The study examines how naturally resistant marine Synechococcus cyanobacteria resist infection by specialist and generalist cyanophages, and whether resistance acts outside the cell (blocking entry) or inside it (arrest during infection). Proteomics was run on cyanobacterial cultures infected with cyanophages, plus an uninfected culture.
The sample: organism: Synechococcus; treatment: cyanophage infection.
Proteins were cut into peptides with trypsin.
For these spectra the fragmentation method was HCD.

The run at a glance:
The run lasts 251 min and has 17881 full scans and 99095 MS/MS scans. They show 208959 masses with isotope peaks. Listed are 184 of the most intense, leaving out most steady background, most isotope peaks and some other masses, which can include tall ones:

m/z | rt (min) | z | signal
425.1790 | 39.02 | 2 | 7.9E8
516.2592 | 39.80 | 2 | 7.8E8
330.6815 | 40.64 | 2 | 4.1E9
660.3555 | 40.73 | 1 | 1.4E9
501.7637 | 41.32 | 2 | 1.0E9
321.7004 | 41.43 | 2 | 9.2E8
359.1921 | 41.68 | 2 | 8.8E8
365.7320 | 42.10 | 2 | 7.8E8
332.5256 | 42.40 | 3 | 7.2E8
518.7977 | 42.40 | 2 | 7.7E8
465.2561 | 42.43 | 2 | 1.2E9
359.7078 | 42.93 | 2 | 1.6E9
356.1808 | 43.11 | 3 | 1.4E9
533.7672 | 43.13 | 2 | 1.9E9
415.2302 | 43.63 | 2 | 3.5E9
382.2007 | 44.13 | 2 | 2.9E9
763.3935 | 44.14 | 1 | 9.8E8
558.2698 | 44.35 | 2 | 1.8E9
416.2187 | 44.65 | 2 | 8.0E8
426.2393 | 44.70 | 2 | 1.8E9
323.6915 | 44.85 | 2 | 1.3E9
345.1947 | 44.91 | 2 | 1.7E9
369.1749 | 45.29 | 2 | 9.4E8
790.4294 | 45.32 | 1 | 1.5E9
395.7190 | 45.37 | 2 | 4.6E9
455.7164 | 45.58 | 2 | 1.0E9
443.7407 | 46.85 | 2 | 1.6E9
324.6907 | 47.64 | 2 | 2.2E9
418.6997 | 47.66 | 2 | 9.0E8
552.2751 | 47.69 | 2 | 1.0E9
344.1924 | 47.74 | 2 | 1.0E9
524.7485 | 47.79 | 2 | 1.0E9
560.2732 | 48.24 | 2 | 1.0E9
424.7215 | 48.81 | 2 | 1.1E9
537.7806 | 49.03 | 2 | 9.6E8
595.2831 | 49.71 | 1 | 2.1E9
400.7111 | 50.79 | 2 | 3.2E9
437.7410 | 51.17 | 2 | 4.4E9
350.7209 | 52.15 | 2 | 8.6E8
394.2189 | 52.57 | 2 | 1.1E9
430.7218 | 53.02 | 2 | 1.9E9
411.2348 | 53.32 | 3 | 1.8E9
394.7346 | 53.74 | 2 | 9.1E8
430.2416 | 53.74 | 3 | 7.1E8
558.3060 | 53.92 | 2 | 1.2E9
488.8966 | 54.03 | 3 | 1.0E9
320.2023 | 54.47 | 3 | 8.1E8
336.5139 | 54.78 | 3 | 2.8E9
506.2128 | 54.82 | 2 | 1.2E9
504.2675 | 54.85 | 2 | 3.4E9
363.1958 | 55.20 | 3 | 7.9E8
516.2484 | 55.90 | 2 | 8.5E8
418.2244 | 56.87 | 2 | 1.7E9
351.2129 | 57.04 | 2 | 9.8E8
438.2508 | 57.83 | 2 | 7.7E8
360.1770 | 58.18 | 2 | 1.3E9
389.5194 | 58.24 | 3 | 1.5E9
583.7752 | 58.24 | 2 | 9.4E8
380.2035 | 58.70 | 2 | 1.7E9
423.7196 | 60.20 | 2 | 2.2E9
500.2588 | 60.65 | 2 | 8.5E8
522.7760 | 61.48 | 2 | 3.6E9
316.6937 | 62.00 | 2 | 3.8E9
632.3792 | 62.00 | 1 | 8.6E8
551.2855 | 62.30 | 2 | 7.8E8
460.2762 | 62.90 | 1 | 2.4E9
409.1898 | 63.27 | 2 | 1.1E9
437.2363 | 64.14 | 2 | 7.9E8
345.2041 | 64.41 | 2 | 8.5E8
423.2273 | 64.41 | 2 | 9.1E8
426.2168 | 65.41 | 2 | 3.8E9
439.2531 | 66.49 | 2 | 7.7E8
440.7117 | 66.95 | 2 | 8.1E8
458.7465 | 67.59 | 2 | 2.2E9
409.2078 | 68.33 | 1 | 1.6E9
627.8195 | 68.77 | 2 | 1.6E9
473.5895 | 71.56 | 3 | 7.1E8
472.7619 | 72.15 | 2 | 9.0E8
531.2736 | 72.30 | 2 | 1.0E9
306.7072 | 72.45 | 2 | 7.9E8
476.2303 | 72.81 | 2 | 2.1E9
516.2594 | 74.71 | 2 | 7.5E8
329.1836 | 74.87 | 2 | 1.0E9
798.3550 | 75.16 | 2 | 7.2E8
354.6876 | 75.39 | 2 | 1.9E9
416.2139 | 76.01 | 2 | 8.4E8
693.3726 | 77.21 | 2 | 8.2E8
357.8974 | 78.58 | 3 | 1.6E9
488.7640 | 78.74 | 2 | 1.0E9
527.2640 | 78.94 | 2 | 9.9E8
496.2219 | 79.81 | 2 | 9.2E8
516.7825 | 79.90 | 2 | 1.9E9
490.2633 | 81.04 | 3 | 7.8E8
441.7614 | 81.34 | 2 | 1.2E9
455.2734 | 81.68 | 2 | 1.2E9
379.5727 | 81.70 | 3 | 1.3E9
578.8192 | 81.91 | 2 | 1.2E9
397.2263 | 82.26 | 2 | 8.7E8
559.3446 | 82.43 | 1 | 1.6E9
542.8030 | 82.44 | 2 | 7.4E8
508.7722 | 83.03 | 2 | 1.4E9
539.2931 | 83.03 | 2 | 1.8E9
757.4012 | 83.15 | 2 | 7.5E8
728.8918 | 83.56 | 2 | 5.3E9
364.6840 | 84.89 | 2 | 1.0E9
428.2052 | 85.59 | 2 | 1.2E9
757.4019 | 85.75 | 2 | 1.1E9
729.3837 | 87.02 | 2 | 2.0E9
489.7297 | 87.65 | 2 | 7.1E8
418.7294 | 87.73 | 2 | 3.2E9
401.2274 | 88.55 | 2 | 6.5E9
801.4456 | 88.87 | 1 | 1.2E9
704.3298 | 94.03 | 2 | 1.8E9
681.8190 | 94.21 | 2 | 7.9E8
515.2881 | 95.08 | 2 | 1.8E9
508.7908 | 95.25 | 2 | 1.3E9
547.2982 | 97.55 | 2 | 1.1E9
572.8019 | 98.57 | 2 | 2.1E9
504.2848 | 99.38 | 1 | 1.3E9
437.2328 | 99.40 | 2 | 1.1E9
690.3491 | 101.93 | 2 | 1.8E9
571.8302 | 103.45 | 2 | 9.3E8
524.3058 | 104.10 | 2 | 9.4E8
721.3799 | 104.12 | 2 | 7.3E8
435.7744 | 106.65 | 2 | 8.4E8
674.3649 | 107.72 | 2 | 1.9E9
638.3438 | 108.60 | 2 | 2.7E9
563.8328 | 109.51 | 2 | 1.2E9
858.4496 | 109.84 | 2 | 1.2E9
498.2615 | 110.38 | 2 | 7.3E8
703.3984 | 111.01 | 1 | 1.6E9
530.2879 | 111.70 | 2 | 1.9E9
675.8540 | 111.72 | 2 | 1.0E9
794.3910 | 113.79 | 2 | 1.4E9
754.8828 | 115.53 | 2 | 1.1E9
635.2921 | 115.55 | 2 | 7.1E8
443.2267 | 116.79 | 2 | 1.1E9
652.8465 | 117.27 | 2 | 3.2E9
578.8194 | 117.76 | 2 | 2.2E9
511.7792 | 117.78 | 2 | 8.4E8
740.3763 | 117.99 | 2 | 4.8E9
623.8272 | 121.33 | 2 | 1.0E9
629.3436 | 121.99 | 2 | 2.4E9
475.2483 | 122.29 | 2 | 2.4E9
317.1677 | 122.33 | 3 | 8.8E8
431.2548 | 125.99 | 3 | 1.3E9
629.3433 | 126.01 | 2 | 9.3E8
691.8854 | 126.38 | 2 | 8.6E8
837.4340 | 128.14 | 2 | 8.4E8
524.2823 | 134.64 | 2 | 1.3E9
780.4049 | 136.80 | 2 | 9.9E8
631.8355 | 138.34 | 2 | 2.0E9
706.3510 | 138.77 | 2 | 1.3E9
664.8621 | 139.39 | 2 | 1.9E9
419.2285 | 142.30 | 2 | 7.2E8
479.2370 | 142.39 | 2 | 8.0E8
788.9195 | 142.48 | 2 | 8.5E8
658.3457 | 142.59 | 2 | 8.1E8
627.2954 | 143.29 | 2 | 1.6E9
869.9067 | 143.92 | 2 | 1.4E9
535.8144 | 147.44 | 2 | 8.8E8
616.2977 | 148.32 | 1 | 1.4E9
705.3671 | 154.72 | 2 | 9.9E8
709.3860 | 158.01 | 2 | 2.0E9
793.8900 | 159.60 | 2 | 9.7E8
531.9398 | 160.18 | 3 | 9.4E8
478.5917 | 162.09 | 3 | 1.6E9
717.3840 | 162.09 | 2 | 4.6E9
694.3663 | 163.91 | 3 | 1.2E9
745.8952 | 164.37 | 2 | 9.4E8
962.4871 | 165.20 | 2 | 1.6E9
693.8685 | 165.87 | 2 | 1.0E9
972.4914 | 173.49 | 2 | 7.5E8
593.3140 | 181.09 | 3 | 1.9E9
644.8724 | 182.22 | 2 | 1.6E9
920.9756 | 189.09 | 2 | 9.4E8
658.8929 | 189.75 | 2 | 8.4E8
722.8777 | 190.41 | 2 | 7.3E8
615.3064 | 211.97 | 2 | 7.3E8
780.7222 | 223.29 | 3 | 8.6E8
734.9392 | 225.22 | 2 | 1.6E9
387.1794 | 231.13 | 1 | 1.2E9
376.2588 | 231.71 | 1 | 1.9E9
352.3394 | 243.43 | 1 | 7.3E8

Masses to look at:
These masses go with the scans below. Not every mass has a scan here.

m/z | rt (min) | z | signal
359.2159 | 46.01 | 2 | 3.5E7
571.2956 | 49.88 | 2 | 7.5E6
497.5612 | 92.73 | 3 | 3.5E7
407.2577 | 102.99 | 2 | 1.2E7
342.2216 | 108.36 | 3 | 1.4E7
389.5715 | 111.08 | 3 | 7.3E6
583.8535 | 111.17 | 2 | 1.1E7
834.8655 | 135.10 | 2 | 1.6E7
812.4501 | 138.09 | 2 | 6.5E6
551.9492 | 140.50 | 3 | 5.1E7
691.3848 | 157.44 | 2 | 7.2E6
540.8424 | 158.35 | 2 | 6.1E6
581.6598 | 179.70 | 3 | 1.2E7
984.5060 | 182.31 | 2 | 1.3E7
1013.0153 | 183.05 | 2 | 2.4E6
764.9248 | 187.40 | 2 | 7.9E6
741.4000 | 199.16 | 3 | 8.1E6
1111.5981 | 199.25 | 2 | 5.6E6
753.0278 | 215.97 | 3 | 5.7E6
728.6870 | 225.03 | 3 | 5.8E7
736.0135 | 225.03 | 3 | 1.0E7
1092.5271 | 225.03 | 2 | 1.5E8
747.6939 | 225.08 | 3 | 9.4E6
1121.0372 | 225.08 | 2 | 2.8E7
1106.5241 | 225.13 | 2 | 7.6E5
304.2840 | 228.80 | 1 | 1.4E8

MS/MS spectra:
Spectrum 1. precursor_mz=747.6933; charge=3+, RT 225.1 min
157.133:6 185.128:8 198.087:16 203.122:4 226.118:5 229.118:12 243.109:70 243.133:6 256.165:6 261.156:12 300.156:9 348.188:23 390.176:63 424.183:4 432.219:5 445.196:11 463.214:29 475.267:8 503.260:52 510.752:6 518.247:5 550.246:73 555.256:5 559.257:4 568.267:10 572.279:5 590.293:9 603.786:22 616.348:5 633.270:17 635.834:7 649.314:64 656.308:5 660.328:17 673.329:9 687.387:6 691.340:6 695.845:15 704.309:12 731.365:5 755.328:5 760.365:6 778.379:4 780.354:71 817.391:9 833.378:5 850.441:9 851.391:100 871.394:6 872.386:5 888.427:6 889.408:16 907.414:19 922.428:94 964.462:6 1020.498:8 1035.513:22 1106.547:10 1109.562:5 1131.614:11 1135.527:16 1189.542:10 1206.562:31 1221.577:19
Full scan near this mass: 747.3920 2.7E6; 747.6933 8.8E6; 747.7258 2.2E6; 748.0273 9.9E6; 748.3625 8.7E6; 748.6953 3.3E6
Labelled peaks: y2 +NK 261.156; y3 +S 348.188; y4 +D 463.214; y5 +S 550.246; y6 +V 649.314; y7 +M 780.354; y8 +A 851.391; y9 +A 922.428; y10 +L 1035.513; y11 +A 1106.547; y12 +D 1221.577; b2 +[Carbamidomethyl]-GQ 243.109; b3 +F 390.176; b4 +I 503.260; b5 +S 590.293; b6 +T 691.340; b7 +S 778.379; b8 +E 907.414; b9 +I 1020.498; b10 +D 1135.527; b11 +A 1206.562; y8-H2O 833.378; y16-H2O++ 817.391; b5-H2O 572.279; b6-H2O 673.329; b7-H2O 760.365; b8-H2O 889.408; b11-NH3 1189.542; a4 475.267; AL-CO internal 157.133; AL internal 185.128; ID internal 229.118; EI internal 243.133; ALA internal 256.165; IDA internal 300.156; SEID internal 445.196
Sequence: [Carbamidomethyl]-GQFISTSEIDALAAMVSDSNK (confidence 55%)

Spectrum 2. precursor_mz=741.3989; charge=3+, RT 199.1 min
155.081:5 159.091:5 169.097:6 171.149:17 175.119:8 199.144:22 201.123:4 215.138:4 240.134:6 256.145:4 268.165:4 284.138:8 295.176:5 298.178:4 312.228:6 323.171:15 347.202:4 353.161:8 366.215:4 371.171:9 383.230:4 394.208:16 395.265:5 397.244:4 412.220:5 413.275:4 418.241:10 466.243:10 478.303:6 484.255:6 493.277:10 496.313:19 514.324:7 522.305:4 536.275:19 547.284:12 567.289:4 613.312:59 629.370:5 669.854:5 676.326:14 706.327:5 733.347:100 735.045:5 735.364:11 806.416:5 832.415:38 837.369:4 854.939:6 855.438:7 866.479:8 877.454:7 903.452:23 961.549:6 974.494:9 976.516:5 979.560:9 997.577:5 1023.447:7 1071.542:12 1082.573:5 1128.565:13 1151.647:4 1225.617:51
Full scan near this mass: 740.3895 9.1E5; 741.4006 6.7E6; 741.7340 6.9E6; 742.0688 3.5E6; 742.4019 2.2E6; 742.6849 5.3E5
Labelled peaks: y1 +R 175.119; y3 +TA 347.202; y4 +A 418.241; y5 +E 547.284; y6 +E 676.326; y7 +G 733.347; y8 +V 832.415; y9 +A 903.452; y10 +A 974.494; y11 +P 1071.542; y11++ 536.275; y12 +G 1128.565; y13 +P 1225.617; y13++ 613.312; y14++ +L 669.854; y16++ +WS 806.416; y17++ +P 854.939; b2 +VV 199.144; b3 +L 312.228; b4 +T 413.275; b5 +T 514.324; b9 997.577; b11 +PG 1151.647; b4-H2O 395.265; b5-H2O 496.313; b8-H2O 866.479; b9-H2O 979.560; a2 171.149; PG internal 155.081; PA internal 169.097; SL internal 201.123; LT internal 215.138; PAA internal 240.134; PW-CO internal 256.145; LPG internal 268.165; PW internal 284.138; SLP internal 298.178; PGPA internal 323.171; PWS-H2O internal 353.161; PWS internal 371.171; PGPAA internal 394.208; PWSL internal 484.255; PGPAAV internal 493.277; immonium W 159.091; y17++ isotope 855.438
Sequence: VVLTTPWSLPGPAAVGEEATAR (confidence 99%)

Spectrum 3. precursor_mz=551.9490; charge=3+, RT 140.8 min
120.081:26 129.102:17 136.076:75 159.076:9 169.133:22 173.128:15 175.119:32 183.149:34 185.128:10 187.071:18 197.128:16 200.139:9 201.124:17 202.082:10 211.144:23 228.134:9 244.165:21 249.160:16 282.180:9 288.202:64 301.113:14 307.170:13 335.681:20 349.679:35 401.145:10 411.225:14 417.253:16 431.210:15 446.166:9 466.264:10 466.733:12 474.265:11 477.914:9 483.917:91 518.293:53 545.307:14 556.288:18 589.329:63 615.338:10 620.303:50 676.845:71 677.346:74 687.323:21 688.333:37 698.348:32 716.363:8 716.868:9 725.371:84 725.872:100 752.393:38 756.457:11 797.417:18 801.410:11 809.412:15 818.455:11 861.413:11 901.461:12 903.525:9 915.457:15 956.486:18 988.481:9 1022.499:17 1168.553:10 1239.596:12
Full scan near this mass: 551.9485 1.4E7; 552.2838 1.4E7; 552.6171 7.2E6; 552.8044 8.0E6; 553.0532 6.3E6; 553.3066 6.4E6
Labelled peaks: no assignments
Sequence: no reliable match

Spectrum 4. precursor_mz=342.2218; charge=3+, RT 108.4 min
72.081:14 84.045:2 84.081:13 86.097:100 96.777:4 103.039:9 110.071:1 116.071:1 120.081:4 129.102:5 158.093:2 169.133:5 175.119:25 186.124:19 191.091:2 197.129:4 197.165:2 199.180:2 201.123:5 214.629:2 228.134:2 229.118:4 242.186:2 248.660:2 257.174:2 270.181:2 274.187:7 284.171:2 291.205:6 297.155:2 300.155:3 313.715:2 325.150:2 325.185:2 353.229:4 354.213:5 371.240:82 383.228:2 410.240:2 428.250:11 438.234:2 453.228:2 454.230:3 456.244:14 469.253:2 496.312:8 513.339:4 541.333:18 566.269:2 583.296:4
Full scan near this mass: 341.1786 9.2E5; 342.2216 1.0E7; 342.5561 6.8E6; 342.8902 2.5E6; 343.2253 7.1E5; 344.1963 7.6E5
Labelled peaks: y1 +R 175.119; y2 +V 274.187; y3 +P 371.240; y3++ 186.124; b2 +IK 242.186; b4 +AD 428.250; b4++ 214.629; b5 +L 541.333; y1-NH3 158.093; y3-H2O 353.229; y3-NH3 354.213; b4-H2O 410.240; a5 513.339; PV-CO internal 169.133; PV internal 197.129; DL-CO internal 201.123; DL internal 229.118; ADL internal 300.155; immonium V 72.081; immonium K-NH3 84.081; immonium L/I 86.097
Sequence: IKADLIPVR (confidence 99%)

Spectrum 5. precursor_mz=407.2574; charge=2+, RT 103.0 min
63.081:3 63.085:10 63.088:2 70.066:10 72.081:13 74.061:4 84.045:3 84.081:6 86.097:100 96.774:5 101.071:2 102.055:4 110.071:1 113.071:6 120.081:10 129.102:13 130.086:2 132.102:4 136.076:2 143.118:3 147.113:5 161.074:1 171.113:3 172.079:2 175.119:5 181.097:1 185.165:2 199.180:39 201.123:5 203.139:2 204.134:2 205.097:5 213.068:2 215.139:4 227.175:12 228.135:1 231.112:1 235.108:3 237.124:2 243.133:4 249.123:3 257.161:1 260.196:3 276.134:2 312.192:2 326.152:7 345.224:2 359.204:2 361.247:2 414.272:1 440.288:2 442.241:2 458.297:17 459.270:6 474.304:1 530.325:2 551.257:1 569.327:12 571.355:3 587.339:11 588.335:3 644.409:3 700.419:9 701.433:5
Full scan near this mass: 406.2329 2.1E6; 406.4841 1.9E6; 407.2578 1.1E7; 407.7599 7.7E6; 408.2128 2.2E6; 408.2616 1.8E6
Labelled peaks: y1 +K 147.113; y2 +L 260.196; y3 +T 361.247; y4 +P 458.297; y5 +E 587.339; y6 +L 700.419; b2 +LL 227.175; y1-H2O 129.102; y1-NH3 130.086; y4-H2O 440.288; y5-H2O 569.327; a2 199.180; TL internal 215.139; LE internal 243.133; PTL internal 312.192; immonium P 70.066; immonium T 74.061; immonium E-H2O 84.045; immonium K-NH3 84.081; immonium L/I 86.097; immonium E 102.055
Sequence: LLEPTLK (confidence 99%)

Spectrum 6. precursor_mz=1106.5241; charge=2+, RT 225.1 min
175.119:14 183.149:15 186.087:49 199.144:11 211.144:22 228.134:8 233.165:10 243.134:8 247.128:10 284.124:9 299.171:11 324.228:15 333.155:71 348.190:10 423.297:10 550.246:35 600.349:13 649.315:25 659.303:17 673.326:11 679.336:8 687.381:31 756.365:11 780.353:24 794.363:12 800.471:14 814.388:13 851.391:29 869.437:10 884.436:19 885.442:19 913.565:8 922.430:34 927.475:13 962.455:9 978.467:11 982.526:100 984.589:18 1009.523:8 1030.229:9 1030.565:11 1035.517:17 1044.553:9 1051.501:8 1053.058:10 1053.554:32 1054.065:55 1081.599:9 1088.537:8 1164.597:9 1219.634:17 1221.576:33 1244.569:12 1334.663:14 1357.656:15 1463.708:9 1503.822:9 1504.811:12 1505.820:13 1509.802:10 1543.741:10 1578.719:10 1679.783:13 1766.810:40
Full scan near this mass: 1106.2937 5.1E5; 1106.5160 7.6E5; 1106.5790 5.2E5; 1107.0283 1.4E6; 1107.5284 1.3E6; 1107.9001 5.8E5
Labelled peaks: y3 +SNK 348.190; y5 +SD 550.246; y6 +V 649.315; y7 +M 780.353; y8 +A 851.391; y9 +A 922.430; y10 +L 1035.517; y12 +DA 1221.576; y13 +I 1334.663; y14 +E 1463.708; y15 +S[Formyl] 1578.719; y16 +T 1679.783; y17 +S 1766.810; b2 +GQ 186.087; b3 +F 333.155; y11-H2O 1088.537
Sequence: GQFISTS[Formyl]EIDALAAMVSDSNK (confidence 85%)

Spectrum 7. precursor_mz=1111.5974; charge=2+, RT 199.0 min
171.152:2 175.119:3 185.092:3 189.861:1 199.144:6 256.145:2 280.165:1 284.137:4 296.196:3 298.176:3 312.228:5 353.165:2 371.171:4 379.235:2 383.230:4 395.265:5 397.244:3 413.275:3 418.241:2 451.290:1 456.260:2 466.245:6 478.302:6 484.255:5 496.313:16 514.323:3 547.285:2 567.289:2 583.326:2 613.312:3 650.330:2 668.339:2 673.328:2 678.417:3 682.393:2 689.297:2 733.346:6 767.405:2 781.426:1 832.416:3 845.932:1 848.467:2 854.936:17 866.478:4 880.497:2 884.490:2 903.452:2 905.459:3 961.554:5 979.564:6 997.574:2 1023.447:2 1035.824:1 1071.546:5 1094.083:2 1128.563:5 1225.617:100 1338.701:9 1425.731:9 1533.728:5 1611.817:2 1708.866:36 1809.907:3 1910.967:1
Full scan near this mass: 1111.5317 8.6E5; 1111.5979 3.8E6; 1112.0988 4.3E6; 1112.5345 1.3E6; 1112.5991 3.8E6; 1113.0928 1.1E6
Same neutral mass as scan 2, at another charge and at about the same time. Shared peaks include scan 2's y7, y8, y9, y11, y12, y13, y13++ and y17++.
Labelled peaks: y1 +R 175.119; y4 +ATA 418.241; y5 +E 547.285; y7 +GE 733.346; y8 +V 832.416; y9 +A 903.452; y11 +PA 1071.546; y12 +G 1128.563; y13 +P 1225.617; y13++ 613.312; y14 +L 1338.701; y15 +S 1425.731; y16 +W 1611.817; y17 +P 1708.866; y17++ 854.936; y18 +T 1809.907; y18++ 905.459; y19 +T 1910.967; b2 +VV 199.144; b3 +L 312.228; b4 +T 413.275; b5 +T 514.323; b8 +PWS 884.490; b9 +L 997.574; y17-H2O++ 845.932; b4-H2O 395.265; b5-H2O 496.313; b8-H2O 866.478; b9-H2O 979.564; a2 171.152; PW-CO internal 256.145; SLP-H2O internal 280.165; PW internal 284.137; SLP internal 298.176; PWS internal 371.171; PWSL internal 484.255
Sequence: VVLTTPWSLPGPAAVGEEATAR (confidence 99%)

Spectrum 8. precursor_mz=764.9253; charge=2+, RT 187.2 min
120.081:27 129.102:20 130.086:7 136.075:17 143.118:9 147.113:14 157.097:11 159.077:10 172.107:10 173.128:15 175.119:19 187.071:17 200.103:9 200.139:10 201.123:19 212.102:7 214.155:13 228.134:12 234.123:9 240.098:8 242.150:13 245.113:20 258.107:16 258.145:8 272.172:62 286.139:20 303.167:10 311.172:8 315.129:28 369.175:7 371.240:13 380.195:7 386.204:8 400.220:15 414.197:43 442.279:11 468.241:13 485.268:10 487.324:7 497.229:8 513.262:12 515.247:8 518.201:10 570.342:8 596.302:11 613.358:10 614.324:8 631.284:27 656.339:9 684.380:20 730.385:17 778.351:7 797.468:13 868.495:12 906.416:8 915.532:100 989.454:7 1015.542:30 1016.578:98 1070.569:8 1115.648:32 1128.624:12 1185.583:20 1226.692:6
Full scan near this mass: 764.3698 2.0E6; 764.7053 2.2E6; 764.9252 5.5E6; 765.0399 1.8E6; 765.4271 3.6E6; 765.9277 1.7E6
Labelled peaks: y1 +K 147.113; y4 +NLL 487.324; y8 915.532; y9 +T 1016.578; y10 +V 1115.648; b2 +VG 157.097; b3 +E 286.139; b4 +Q 414.197; b5 +V 513.262; y1-NH3 130.086; b6-H2O 596.302; a2 129.102; a3 258.145; a4 386.204; a5 485.268; GEQ internal 315.129; PSMLNL internal 656.339
Sequence: VGEQVTPSMLNLLK (confidence 99%)

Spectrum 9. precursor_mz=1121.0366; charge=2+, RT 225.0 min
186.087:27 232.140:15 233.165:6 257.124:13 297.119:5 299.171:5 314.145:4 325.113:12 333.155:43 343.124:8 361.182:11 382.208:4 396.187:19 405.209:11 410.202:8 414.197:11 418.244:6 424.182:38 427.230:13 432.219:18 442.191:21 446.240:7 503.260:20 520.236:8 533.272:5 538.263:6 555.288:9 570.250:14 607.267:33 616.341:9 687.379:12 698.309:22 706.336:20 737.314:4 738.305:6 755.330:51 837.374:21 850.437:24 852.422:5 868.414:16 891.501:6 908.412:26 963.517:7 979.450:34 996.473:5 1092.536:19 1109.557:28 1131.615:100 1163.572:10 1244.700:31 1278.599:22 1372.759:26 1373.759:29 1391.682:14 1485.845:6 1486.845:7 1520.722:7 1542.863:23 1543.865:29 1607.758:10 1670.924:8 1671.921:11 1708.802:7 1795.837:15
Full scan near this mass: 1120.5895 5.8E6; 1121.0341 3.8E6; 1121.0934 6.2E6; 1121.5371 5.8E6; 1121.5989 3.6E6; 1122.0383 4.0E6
Labelled peaks: y3 +SNK[Carbamidomethyl] 405.209; y4 +D 520.236; y5 +S 607.267; y6 +V 706.336; y7 +M 837.374; y8 +A 908.412; y9 +A 979.450; y10 +L 1092.536; y11 +A 1163.572; y12 +D 1278.599; y13 +I 1391.682; y14 +E 1520.722; y15 +S 1607.758; y16 +T 1708.802; y17 +S 1795.837; b2 +GQ 186.087; b3 +F 333.155; b4 +I 446.240; b5 +S 533.272; y10-NH3++ 538.263; a4 418.244
Sequence: GQFISTSEIDALAAMVSDSNK[Carbamidomethyl] (confidence 40%) or GQFISTSEIDALAAMVSD[Carbamidomethyl]SNK (confidence 15%)

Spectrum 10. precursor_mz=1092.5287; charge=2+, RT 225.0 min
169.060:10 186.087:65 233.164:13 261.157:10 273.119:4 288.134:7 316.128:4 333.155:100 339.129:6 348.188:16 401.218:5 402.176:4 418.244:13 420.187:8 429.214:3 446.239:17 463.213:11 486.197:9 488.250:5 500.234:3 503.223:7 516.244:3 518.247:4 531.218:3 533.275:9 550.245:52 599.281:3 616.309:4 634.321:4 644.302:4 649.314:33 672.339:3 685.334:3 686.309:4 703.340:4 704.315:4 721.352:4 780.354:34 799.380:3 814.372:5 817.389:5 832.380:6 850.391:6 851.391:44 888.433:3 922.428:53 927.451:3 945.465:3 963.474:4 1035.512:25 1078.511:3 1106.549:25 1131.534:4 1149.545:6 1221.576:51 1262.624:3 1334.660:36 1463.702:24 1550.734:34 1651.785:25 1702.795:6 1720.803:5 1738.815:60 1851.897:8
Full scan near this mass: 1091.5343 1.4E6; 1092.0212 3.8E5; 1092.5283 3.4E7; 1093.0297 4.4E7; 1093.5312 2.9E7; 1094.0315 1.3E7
Relative to scan 6, this peptide measures about 27.99 Da lighter. Shared peaks include that scan's y6, y7, y8, y9, y10, y12, y13 and y14. Moved by the same mass: that scan's y15 to 1550.734, y16 to 1651.785, y17 to 1738.815.
Labelled peaks: y2 +NK 261.157; y3 +S 348.188; y4 +D 463.213; y5 +S 550.245; y6 +V 649.314; y7 +M 780.354; y8 +A 851.391; y9 +A 922.428; y10 +L 1035.512; y11 +A 1106.549; y12 +D 1221.576; y13 +I 1334.660; y14 +E 1463.702; y15 +S 1550.734; y16 +T 1651.785; y17 +S 1738.815; y18 +I 1851.897; b2 +GQ 186.087; b3 +F 333.155; b4 +I 446.239; b5 +S 533.275; b6 +T 634.321; b7 +S 721.352; b8 +E 850.391; b9 +I 963.474; b10 +D 1078.511; b11 +A 1149.545; b12 +L 1262.624; y16-H2O++ 817.389; y17-H2O 1720.803; b2-NH3 169.060; b3-NH3 316.128; b4-NH3 429.214; b5-NH3 516.244; b6-H2O 616.309; b7-H2O 703.340; b8-H2O 832.380; b9-H2O 945.465; b11-H2O 1131.534; a4 418.244
Sequence: GQFISTSEIDALAAMVSDSNK (confidence 99%)

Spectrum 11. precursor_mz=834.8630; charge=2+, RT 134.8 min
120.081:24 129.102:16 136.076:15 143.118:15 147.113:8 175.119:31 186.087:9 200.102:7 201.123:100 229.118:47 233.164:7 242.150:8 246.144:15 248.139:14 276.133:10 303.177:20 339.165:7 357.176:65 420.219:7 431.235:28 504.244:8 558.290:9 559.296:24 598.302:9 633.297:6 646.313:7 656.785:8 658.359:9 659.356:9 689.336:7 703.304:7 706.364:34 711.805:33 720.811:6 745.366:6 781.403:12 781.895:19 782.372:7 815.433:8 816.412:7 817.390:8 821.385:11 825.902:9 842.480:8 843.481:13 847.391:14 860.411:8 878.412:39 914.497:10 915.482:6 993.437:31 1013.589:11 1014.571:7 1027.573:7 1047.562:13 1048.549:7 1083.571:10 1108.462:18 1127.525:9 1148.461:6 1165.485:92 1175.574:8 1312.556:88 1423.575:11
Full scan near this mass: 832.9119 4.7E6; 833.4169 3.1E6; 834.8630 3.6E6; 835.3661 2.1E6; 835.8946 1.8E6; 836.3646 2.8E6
Labelled peaks: y1 +R 175.119; y2 +Q 303.177; y3 +Q 431.235; y4 +Q 559.296; y5 +F 706.364; y6 +D 821.385; y7 +G 878.412; y8 +D 993.437; y9 +D 1108.462; y10 +G 1165.485; y11 +F 1312.556; y11++ 656.785; y12++ +Q 720.811; b2 +DI 229.118; b3 +Q 357.176; b4 +F 504.244; y5-NH3 689.336; y10-NH3 1148.461; y12-NH3 1423.575; y12-H2O++ 711.805; b3-H2O 339.165; a2 201.123; IQ internal 242.150; QF-CO internal 248.139; QF internal 276.133; immonium F 120.081
Sequence: DIQFGDDGDFQQQR (confidence 99%)

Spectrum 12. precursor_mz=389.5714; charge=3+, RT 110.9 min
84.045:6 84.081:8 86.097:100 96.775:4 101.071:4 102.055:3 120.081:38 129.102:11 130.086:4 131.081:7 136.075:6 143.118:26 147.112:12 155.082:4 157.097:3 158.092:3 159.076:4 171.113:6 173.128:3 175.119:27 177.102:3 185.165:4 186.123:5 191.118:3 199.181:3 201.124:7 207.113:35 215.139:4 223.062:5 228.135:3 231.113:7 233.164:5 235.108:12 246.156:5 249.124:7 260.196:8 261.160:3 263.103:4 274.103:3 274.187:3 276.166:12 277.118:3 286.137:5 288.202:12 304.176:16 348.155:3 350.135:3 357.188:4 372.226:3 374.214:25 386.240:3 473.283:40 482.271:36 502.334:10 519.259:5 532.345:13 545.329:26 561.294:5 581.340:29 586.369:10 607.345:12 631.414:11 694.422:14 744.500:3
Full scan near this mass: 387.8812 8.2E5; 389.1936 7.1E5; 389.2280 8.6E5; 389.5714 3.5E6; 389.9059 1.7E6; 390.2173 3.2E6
Labelled peaks: y1 +R 175.119; y2 +A 246.156; y3 +Q 374.214; y4 +V 473.283; y5 +L 586.369; b4 482.271; b5 +V 581.340; b6 +L 694.422; y1-NH3 158.092; y3-NH3 357.188; VQ internal 228.135; immonium Q-NH3 84.045; immonium L/I 86.097; immonium Q 101.071
Sequence: RPIDVLVQAR (confidence 99%)

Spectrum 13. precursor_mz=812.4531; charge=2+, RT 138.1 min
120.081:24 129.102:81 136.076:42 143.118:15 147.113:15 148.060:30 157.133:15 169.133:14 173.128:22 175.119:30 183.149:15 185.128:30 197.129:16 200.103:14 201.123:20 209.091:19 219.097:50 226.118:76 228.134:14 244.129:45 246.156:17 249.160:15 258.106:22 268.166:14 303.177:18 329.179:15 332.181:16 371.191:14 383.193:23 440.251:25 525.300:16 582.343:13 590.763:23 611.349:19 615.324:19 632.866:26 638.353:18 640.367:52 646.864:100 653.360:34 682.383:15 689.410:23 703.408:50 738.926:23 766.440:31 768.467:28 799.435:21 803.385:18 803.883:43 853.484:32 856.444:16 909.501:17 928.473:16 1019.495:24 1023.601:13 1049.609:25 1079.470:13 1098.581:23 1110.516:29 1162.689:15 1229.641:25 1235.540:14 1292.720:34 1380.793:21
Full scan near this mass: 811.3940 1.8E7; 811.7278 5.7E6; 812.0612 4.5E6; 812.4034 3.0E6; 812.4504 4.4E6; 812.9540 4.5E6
Labelled peaks: y1 +E 148.060; y2 +A 219.097; y3 +L 332.181; y9 856.444; y14 1380.793; b2 +DK 244.129; b4 +PV 440.251; b6 +SL 640.367; b7 +K 768.467; b12++ 611.349; b13 +A 1292.720; b13++ 646.864; b14++ +L 703.408; b15++ +A 738.926; y14-NH3++ 682.383; b2-H2O 226.118; b13-NH3++ 638.353; DAA internal 258.106; PAV internal 268.166; DAAL internal 371.191; PAVD internal 383.193
Sequence: DKPVSLKPAVDAALAE (confidence 99%)

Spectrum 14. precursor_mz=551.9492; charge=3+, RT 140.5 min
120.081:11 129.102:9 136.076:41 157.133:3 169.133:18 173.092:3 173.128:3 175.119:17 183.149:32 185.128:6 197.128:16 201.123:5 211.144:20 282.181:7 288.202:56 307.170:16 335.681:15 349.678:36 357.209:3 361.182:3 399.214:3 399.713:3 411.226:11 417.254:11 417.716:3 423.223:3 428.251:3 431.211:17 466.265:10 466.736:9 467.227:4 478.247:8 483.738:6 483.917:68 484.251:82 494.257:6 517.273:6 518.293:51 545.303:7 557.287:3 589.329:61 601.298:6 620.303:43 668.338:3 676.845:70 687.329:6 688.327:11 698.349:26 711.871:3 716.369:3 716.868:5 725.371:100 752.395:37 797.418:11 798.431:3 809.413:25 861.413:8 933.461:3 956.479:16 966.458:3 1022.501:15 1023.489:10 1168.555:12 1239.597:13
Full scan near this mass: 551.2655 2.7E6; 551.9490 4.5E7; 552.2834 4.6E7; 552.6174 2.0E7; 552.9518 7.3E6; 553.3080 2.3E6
Labelled peaks: no assignments
Sequence: no peptide assigned

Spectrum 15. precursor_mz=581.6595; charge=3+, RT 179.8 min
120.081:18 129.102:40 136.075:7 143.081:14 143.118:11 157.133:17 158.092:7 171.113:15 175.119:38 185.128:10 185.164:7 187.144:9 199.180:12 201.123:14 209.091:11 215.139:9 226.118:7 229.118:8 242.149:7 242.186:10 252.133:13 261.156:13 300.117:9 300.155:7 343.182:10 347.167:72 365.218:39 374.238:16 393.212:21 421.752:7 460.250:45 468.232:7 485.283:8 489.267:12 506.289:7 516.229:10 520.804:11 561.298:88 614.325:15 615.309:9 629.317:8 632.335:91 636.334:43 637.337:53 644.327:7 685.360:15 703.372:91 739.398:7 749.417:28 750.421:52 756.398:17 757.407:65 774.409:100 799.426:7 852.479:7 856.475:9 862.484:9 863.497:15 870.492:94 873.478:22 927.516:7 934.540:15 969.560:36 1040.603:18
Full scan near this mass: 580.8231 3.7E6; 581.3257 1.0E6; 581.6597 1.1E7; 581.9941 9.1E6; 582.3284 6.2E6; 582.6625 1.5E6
Labelled peaks: y1 +R 175.119; y3 +GD 347.167; y4 +L 460.250; y5 +T 561.298; y6 +A 632.335; y7 +A 703.372; y8 +A 774.409; y9 +V 873.478; y13++ 644.327; b2 +LK 242.186; b7 757.407; b8 +L 870.492; b9 +V 969.560; b9++ 485.283; b10 +A 1040.603; b10++ 520.804; y1-NH3 158.092; y6-H2O 614.325; y6-NH3 615.309; y7-H2O 685.360; y7-H2O++ 343.182; y8-H2O 756.398; b7-H2O 739.398; b8-H2O 852.479; AA internal 143.081; VA-CO internal 143.118; AL-CO internal 157.133; VA internal 171.113; AL internal 185.128; IT-CO internal 187.144; IT internal 215.139; VAA internal 242.149; DAL internal 300.155
Sequence: LKITDDALVAAATLGDR (confidence 98%)

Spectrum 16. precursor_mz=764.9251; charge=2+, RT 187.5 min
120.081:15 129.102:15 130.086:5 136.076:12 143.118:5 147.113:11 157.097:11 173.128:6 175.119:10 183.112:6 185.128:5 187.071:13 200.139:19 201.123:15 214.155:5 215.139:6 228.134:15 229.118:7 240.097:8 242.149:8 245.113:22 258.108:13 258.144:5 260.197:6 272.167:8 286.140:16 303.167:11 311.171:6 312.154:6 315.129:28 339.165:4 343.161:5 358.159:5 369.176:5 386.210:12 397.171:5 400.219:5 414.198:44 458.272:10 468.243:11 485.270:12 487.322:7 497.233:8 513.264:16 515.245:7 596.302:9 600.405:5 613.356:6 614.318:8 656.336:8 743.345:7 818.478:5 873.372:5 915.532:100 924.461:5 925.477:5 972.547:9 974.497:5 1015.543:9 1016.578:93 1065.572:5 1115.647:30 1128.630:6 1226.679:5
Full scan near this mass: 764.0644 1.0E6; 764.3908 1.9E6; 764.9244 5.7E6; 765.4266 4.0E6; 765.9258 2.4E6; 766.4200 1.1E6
The same precursor as scan 8 and at about the same time. Shared peaks include scan 8's b3, b4, b5, y1, y4, y8, y9 and y10.
Labelled peaks: y1 +K 147.113; y2 +L 260.197; y4 +NL 487.322; y5 +L 600.405; y7 +SM 818.478; y8 +P 915.532; y8++ 458.272; y9 +T 1016.578; y10 +V 1115.647; b2 +VG 157.097; b3 +E 286.140; b4 +Q 414.198; b5 +V 513.264; b6 +T 614.318; y1-NH3 130.086; y11-NH3 1226.679; y11-H2O++ 613.356; b4-NH3 397.171; b6-H2O 596.302; a2 129.102; a3 258.144; a5 485.270; VT-CO internal 173.128; VT-H2O internal 183.112; GE internal 187.071; QV-CO internal 200.139; VT internal 201.123; QV internal 228.134; EQ-H2O internal 240.097; EQ internal 258.108; GEQ internal 315.129
Sequence: VGEQVTPSMLNLLK (confidence 99%)

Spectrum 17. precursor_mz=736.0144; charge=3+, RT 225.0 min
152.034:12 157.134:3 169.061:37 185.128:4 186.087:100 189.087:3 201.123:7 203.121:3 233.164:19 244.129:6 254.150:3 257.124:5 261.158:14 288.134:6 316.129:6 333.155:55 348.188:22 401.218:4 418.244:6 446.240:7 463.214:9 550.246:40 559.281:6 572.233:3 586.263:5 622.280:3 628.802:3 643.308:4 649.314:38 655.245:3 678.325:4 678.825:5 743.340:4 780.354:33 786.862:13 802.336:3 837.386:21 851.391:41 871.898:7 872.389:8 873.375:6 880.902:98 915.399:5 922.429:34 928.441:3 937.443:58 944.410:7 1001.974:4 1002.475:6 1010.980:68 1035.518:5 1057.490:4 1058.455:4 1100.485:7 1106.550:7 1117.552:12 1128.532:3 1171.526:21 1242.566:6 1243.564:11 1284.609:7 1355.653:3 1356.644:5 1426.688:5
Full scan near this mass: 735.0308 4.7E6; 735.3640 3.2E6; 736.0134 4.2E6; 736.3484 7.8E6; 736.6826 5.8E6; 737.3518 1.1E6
Against scan 10, this peptide measures about 21.98 Da heavier. Recurring here: scan 10's y4, y5, y6, y7, y8, y9, y10 and y11. Shifted by that mass: scan 10's b10 to 1100.485, b11 to 1171.526, b12 to 1284.609, y12 to 1243.564, y13 to 1356.644.
Labelled peaks: y2 +NK 261.158; y3 +S 348.188; y4 +D 463.214; y5 +S 550.246; y6 +V 649.314; y7 +M 780.354; y8 +A 851.391; y9 +A 922.429; y10 +L 1035.518; y11 +A 1106.550; y12 +D[Cation:Na] 1243.564; y12++ 622.280; y13 +I 1356.644; y13++ 678.825; y14++ +E 743.340; y15++ +S 786.862; y16++ +T 837.386; y17++ +S 880.902; y18++ +I 937.443; y19++ +F 1010.980; b2 +GQ 186.087; b3 +F 333.155; b4 +I 446.240; b10 1100.485; b11 +A 1171.526; b12 +L 1284.609; b13 +A 1355.653; b14 +A 1426.688; y2-NH3 244.129; y17-H2O++ 871.898; y17-NH3++ 872.389; y18-H2O++ 928.441; y19-H2O++ 1001.974; b2-NH3 169.061; b3-NH3 316.129; a4 418.244; AL-CO internal 157.134; AL internal 185.128; ST internal 189.087; IS internal 201.123; y19-H2O++ isotope 1002.475
Sequence: GQFISTSEIDALAAMVSDSNK and a sodium ion in place of a proton (+21.982 Da), position not fixed by the fragments (confidence 90%)

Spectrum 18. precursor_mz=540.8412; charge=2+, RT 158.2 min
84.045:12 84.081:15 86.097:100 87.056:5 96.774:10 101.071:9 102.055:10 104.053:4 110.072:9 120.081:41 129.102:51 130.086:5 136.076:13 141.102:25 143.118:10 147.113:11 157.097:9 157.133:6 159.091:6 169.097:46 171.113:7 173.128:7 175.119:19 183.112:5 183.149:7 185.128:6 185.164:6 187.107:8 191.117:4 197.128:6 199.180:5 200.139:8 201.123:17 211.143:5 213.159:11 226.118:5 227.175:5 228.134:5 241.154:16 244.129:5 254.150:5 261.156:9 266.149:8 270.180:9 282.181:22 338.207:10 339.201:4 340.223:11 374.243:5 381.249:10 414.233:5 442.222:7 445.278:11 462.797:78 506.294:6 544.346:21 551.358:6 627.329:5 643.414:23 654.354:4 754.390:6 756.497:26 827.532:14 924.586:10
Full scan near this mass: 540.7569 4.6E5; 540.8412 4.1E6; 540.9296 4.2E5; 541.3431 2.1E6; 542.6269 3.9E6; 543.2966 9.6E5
Labelled peaks: y1 +K 147.113; y2 +N 261.156; y3 +L 374.243; y4 +A 445.278; y5 +V 544.346; y6 +V 643.414; y7 +L 756.497; y8 +A 827.532; y9 +P 924.586; y9++ 462.797; b2 +GV 157.097; b3 +P 254.150; y1-NH3 130.086; y2-NH3 244.129; a2 129.102; PA-CO internal 141.102; VA-CO internal 143.118; AL-CO internal 157.133; PA internal 169.097; VA internal 171.113; AL internal 185.128; LV-CO internal 185.164; VP internal 197.128; LN-CO internal 200.139; LV internal 213.159; LN internal 228.134; VVA internal 270.180; PAL internal 282.181; VPAL internal 381.249; PALVVA internal 551.358; immonium K-NH3 84.081; immonium L/I 86.097; immonium N 87.056
Sequence: GVPALVVALNK (confidence 99%)

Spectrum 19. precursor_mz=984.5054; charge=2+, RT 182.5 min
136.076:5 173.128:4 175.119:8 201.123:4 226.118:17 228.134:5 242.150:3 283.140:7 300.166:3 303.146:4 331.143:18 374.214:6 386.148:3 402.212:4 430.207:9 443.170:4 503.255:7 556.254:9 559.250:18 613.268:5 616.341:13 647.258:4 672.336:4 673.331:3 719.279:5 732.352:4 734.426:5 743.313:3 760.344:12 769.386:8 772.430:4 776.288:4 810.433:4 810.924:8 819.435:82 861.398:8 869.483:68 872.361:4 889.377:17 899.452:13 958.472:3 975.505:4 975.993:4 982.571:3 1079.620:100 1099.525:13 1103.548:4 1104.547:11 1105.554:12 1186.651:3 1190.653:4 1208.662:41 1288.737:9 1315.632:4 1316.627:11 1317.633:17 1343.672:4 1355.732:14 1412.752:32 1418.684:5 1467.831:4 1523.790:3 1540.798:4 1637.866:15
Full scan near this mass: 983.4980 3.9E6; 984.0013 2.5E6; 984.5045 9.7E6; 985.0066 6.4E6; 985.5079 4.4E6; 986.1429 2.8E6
Labelled peaks: y1 +R 175.119; y3 +QA 374.214; y4 +E 503.255; y5 +L 616.341; y7 +GV 772.430; y8 +P 869.483; y9 +L 982.571; y10 +P 1079.620; y11 +E 1208.662; y12 +F 1355.732; y13 +G 1412.752; y14 +Q 1540.798; y15 +P 1637.866; y15++ 819.435; y16++ +C[Carbamidomethyl] 899.452; b3 +IGC[Carbamidomethyl] 331.143; b5 +PQ 556.254; b7 +GF 760.344; b10 +EPL 1099.525; y11-H2O 1190.653; y14-NH3 1523.790; y15-H2O++ 810.433; y15-NH3++ 810.924; b7-NH3 743.313; b8-NH3 872.361; a3 303.146; a7 732.352; p-H2O++ 975.505; p-NH3++ 975.993; PQ internal 226.118; PQG internal 283.140; C[Carbamidomethyl]PQ internal 386.148; PQGF internal 430.207; GC[Carbamidomethyl]PQ internal 443.170; PQGFE internal 559.250
Sequence: IGC[Carbamidomethyl]PQGFEPLPGVLEQAR (confidence 99%)

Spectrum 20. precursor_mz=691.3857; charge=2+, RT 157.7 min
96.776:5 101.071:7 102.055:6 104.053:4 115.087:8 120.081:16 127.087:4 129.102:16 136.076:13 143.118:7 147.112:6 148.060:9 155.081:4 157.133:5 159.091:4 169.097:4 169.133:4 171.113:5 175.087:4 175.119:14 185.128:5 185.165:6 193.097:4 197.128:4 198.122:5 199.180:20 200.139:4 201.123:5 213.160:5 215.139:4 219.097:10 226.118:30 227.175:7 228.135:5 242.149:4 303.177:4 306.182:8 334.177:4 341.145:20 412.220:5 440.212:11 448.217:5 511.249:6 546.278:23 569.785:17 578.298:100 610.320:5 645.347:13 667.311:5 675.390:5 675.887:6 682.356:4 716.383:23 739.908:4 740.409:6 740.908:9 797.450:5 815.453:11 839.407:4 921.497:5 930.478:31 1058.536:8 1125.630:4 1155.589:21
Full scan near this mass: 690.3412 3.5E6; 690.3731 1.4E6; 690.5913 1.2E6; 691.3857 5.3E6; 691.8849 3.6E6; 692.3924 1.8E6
Labelled peaks: y1 +R 175.119; y2 +Q 303.177; y4 +GW 546.278; y5 +V 645.347; y6 +A 716.383; y7 +V 815.453; y8 +D 930.478; y9 +Q 1058.536; y10 +P 1155.589; y10++ 578.298; b2 +LL 227.175; y10-NH3++ 569.785; a2 199.180; VA-CO internal 143.118; VA internal 171.113; PQ-CO internal 198.122; PQ internal 226.118; AVG internal 228.135; PQD internal 341.145; PQDV internal 440.212; PQDVA internal 511.249; PQDVAV internal 610.320; immonium Q 101.071; immonium W 159.091
Sequence: LLPQDVAVGWQR (confidence 99%)

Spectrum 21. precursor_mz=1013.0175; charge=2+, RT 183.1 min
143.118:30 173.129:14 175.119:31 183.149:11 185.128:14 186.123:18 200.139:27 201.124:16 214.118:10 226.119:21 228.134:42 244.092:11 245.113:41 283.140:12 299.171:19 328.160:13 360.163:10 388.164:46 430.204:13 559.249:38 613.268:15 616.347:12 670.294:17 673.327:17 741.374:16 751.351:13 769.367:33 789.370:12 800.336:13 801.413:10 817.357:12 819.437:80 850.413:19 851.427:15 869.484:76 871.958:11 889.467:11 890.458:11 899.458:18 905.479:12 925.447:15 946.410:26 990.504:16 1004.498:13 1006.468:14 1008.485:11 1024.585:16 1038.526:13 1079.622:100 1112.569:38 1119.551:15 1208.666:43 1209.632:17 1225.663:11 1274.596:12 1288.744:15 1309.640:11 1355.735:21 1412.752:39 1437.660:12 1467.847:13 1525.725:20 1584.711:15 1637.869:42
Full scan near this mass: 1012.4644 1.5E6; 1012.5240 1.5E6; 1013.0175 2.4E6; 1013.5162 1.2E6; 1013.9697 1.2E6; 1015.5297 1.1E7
Compared with scan 19, this peptide measures about 57.02 Da heavier. Shared peaks include that scan's y8, y10, y11, y12, y13, y15, y15++ and y16++. Shifted by that mass: that scan's b3 to 388.164, b5 to 613.268, b7 to 817.357.
Labelled peaks: y1 +R 175.119; y5 616.347; y8 +PGV 869.484; y10 +PL 1079.622; y11 +E 1208.666; y12 +F 1355.735; y13 +G 1412.752; y15 +PQ 1637.869; y15++ 819.437; y16++ +C[Carbamidomethyl] 899.458; b2 +[Carbamidomethyl]-IG 228.134; b3 +C[Carbamidomethyl] 388.164; b5 +PQ 613.268; b6 +G 670.294; b7 +F 817.357; b8 +E 946.410; y16-H2O++ 890.458; b7-NH3 800.336; a1 143.118; a2 200.139; a7 789.370; p-NH3++ 1004.498; PQ internal 226.119; PQG internal 283.140; PQGFE internal 559.249
Sequence: [Carbamidomethyl]-IGC[Carbamidomethyl]PQGFEPLPGVLEQAR (confidence 70%)

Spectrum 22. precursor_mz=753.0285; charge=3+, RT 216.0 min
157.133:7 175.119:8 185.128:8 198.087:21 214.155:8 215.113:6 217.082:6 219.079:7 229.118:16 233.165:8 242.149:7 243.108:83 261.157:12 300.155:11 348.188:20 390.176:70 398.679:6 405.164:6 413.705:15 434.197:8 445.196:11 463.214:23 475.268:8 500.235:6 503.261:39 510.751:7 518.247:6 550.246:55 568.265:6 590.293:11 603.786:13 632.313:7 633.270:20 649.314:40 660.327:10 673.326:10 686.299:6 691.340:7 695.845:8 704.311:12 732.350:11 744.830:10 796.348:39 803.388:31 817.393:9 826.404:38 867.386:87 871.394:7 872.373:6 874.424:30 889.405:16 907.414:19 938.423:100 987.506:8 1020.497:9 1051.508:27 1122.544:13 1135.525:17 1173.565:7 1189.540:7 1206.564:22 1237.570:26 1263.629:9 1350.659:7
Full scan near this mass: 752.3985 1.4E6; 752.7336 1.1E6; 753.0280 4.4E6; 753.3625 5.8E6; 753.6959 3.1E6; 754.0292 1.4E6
Compared with scan 10, the neutral mass is about 73.02 Da heavier. The peaks in common include scan 10's y2, y3, y4, y5 and y6.
Labelled peaks: y2 +NK 261.157; y3 +S 348.188; y4 +D 463.214; y5 +S 550.246; y6 +V 649.314; y7 +M[Oxidation] 796.348; y7++ 398.679; y8 +A 867.386; y8++ 434.197; y9 +A 938.423; y10 +L 1051.508; y11 +A 1122.544; y12 +D 1237.570; y13 +I 1350.659; b2 +[Carbamidomethyl]-GQ 243.108; b3 +F 390.176; b4 +I 503.261; b5 +S 590.293; b6 +T 691.340; b8 +SE 907.414; b9 +I 1020.497; b10 +D 1135.525; b11 +A 1206.564; y7-CH4SO 732.350; y8-CH4SO 803.388; y9-CH4SO 874.424; y10-CH4SO 987.506; b6-H2O 673.326; b8-H2O 889.405; b11-NH3 1189.540; a2 215.113; a4 475.268; AL-CO internal 157.133; AL internal 185.128; SE internal 217.082; AM[Oxidation] internal 219.079; ID internal 229.118; IDA internal 300.155; STSE internal 405.164; SEID internal 445.196
Sequence: [Carbamidomethyl]-GQFISTSEIDALAAM[Oxidation]VSDSNK (confidence 55%)

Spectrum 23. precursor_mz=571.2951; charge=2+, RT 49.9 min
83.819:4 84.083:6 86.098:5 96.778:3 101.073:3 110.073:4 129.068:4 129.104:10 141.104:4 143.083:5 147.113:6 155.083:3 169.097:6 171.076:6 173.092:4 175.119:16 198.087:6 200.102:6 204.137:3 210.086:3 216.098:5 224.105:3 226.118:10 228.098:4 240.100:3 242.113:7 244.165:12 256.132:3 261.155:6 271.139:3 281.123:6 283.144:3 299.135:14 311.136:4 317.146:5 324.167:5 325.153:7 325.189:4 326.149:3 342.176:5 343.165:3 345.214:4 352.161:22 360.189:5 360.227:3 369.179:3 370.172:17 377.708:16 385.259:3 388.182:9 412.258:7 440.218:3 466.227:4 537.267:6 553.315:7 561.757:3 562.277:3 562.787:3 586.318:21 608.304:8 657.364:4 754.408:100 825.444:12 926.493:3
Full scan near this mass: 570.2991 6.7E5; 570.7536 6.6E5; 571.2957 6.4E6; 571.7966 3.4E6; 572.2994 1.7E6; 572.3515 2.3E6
Labelled peaks: y1 +K 147.113; y4 +AAA 360.227; y6 +PE 586.318; y8 +PA 754.408; y8++ 377.708; y9 +A 825.444; y10 +T 926.493; b2 +AG 129.068; b3 +S 216.098; b4 +T 317.146; b5 +A 388.182; b3-H2O 198.087; b4-H2O 299.135; b5-H2O 370.172; a2 101.073; a5 360.189; p-NH3++ 562.787; TA-H2O internal 155.083; AP internal 169.097; TA internal 173.092; APEA internal 369.179; PAPEA internal 466.227; PAPEAA internal 537.267
Sequence: AGSTAPAPEAAAK (confidence 99%)

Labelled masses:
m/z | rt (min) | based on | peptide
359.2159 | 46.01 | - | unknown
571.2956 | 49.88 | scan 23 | AGSTAPAPEAAAK
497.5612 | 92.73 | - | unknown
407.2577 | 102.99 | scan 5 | LLEPTLK
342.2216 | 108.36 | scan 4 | IKADLIPVR
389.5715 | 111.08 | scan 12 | RPIDVLVQAR
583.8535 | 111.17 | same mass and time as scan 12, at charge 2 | RPIDVLVQAR
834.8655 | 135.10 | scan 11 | DIQFGDDGDFQQQR
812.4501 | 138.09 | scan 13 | DKPVSLKPAVDAALAE
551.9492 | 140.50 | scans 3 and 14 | unknown
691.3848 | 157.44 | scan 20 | LLPQDVAVGWQR
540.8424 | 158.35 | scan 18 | GVPALVVALNK
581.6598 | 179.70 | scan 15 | LKITDDALVAAATLGDR
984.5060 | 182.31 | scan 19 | IGC[Carbamidomethyl]PQGFEPLPGVLEQAR
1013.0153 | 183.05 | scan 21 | [Carbamidomethyl]-IGC[Carbamidomethyl]PQGFEPLPGVLEQAR (uncertain)
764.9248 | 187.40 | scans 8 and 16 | VGEQVTPSMLNLLK
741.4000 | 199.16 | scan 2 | VVLTTPWSLPGPAAVGEEATAR
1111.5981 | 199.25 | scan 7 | VVLTTPWSLPGPAAVGEEATAR
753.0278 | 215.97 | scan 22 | [Carbamidomethyl]-GQFISTSEIDALAAM[Oxidation]VSDSNK (uncertain)
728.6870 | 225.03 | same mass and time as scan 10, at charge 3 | GQFISTSEIDALAAMVSDSNK
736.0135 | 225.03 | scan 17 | GQFISTSEIDALAAMVSDSNK with a sodium ion in place of a proton (+21.982 Da) (unlocalised)
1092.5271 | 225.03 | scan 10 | GQFISTSEIDALAAMVSDSNK
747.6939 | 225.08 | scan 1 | [Carbamidomethyl]-GQFISTSEIDALAAMVSDSNK (uncertain)
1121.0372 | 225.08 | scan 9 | GQFISTSEIDALAAMVSDSNK[Carbamidomethyl] (only a guess)
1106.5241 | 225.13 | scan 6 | GQFISTS[Formyl]EIDALAAMVSDSNK
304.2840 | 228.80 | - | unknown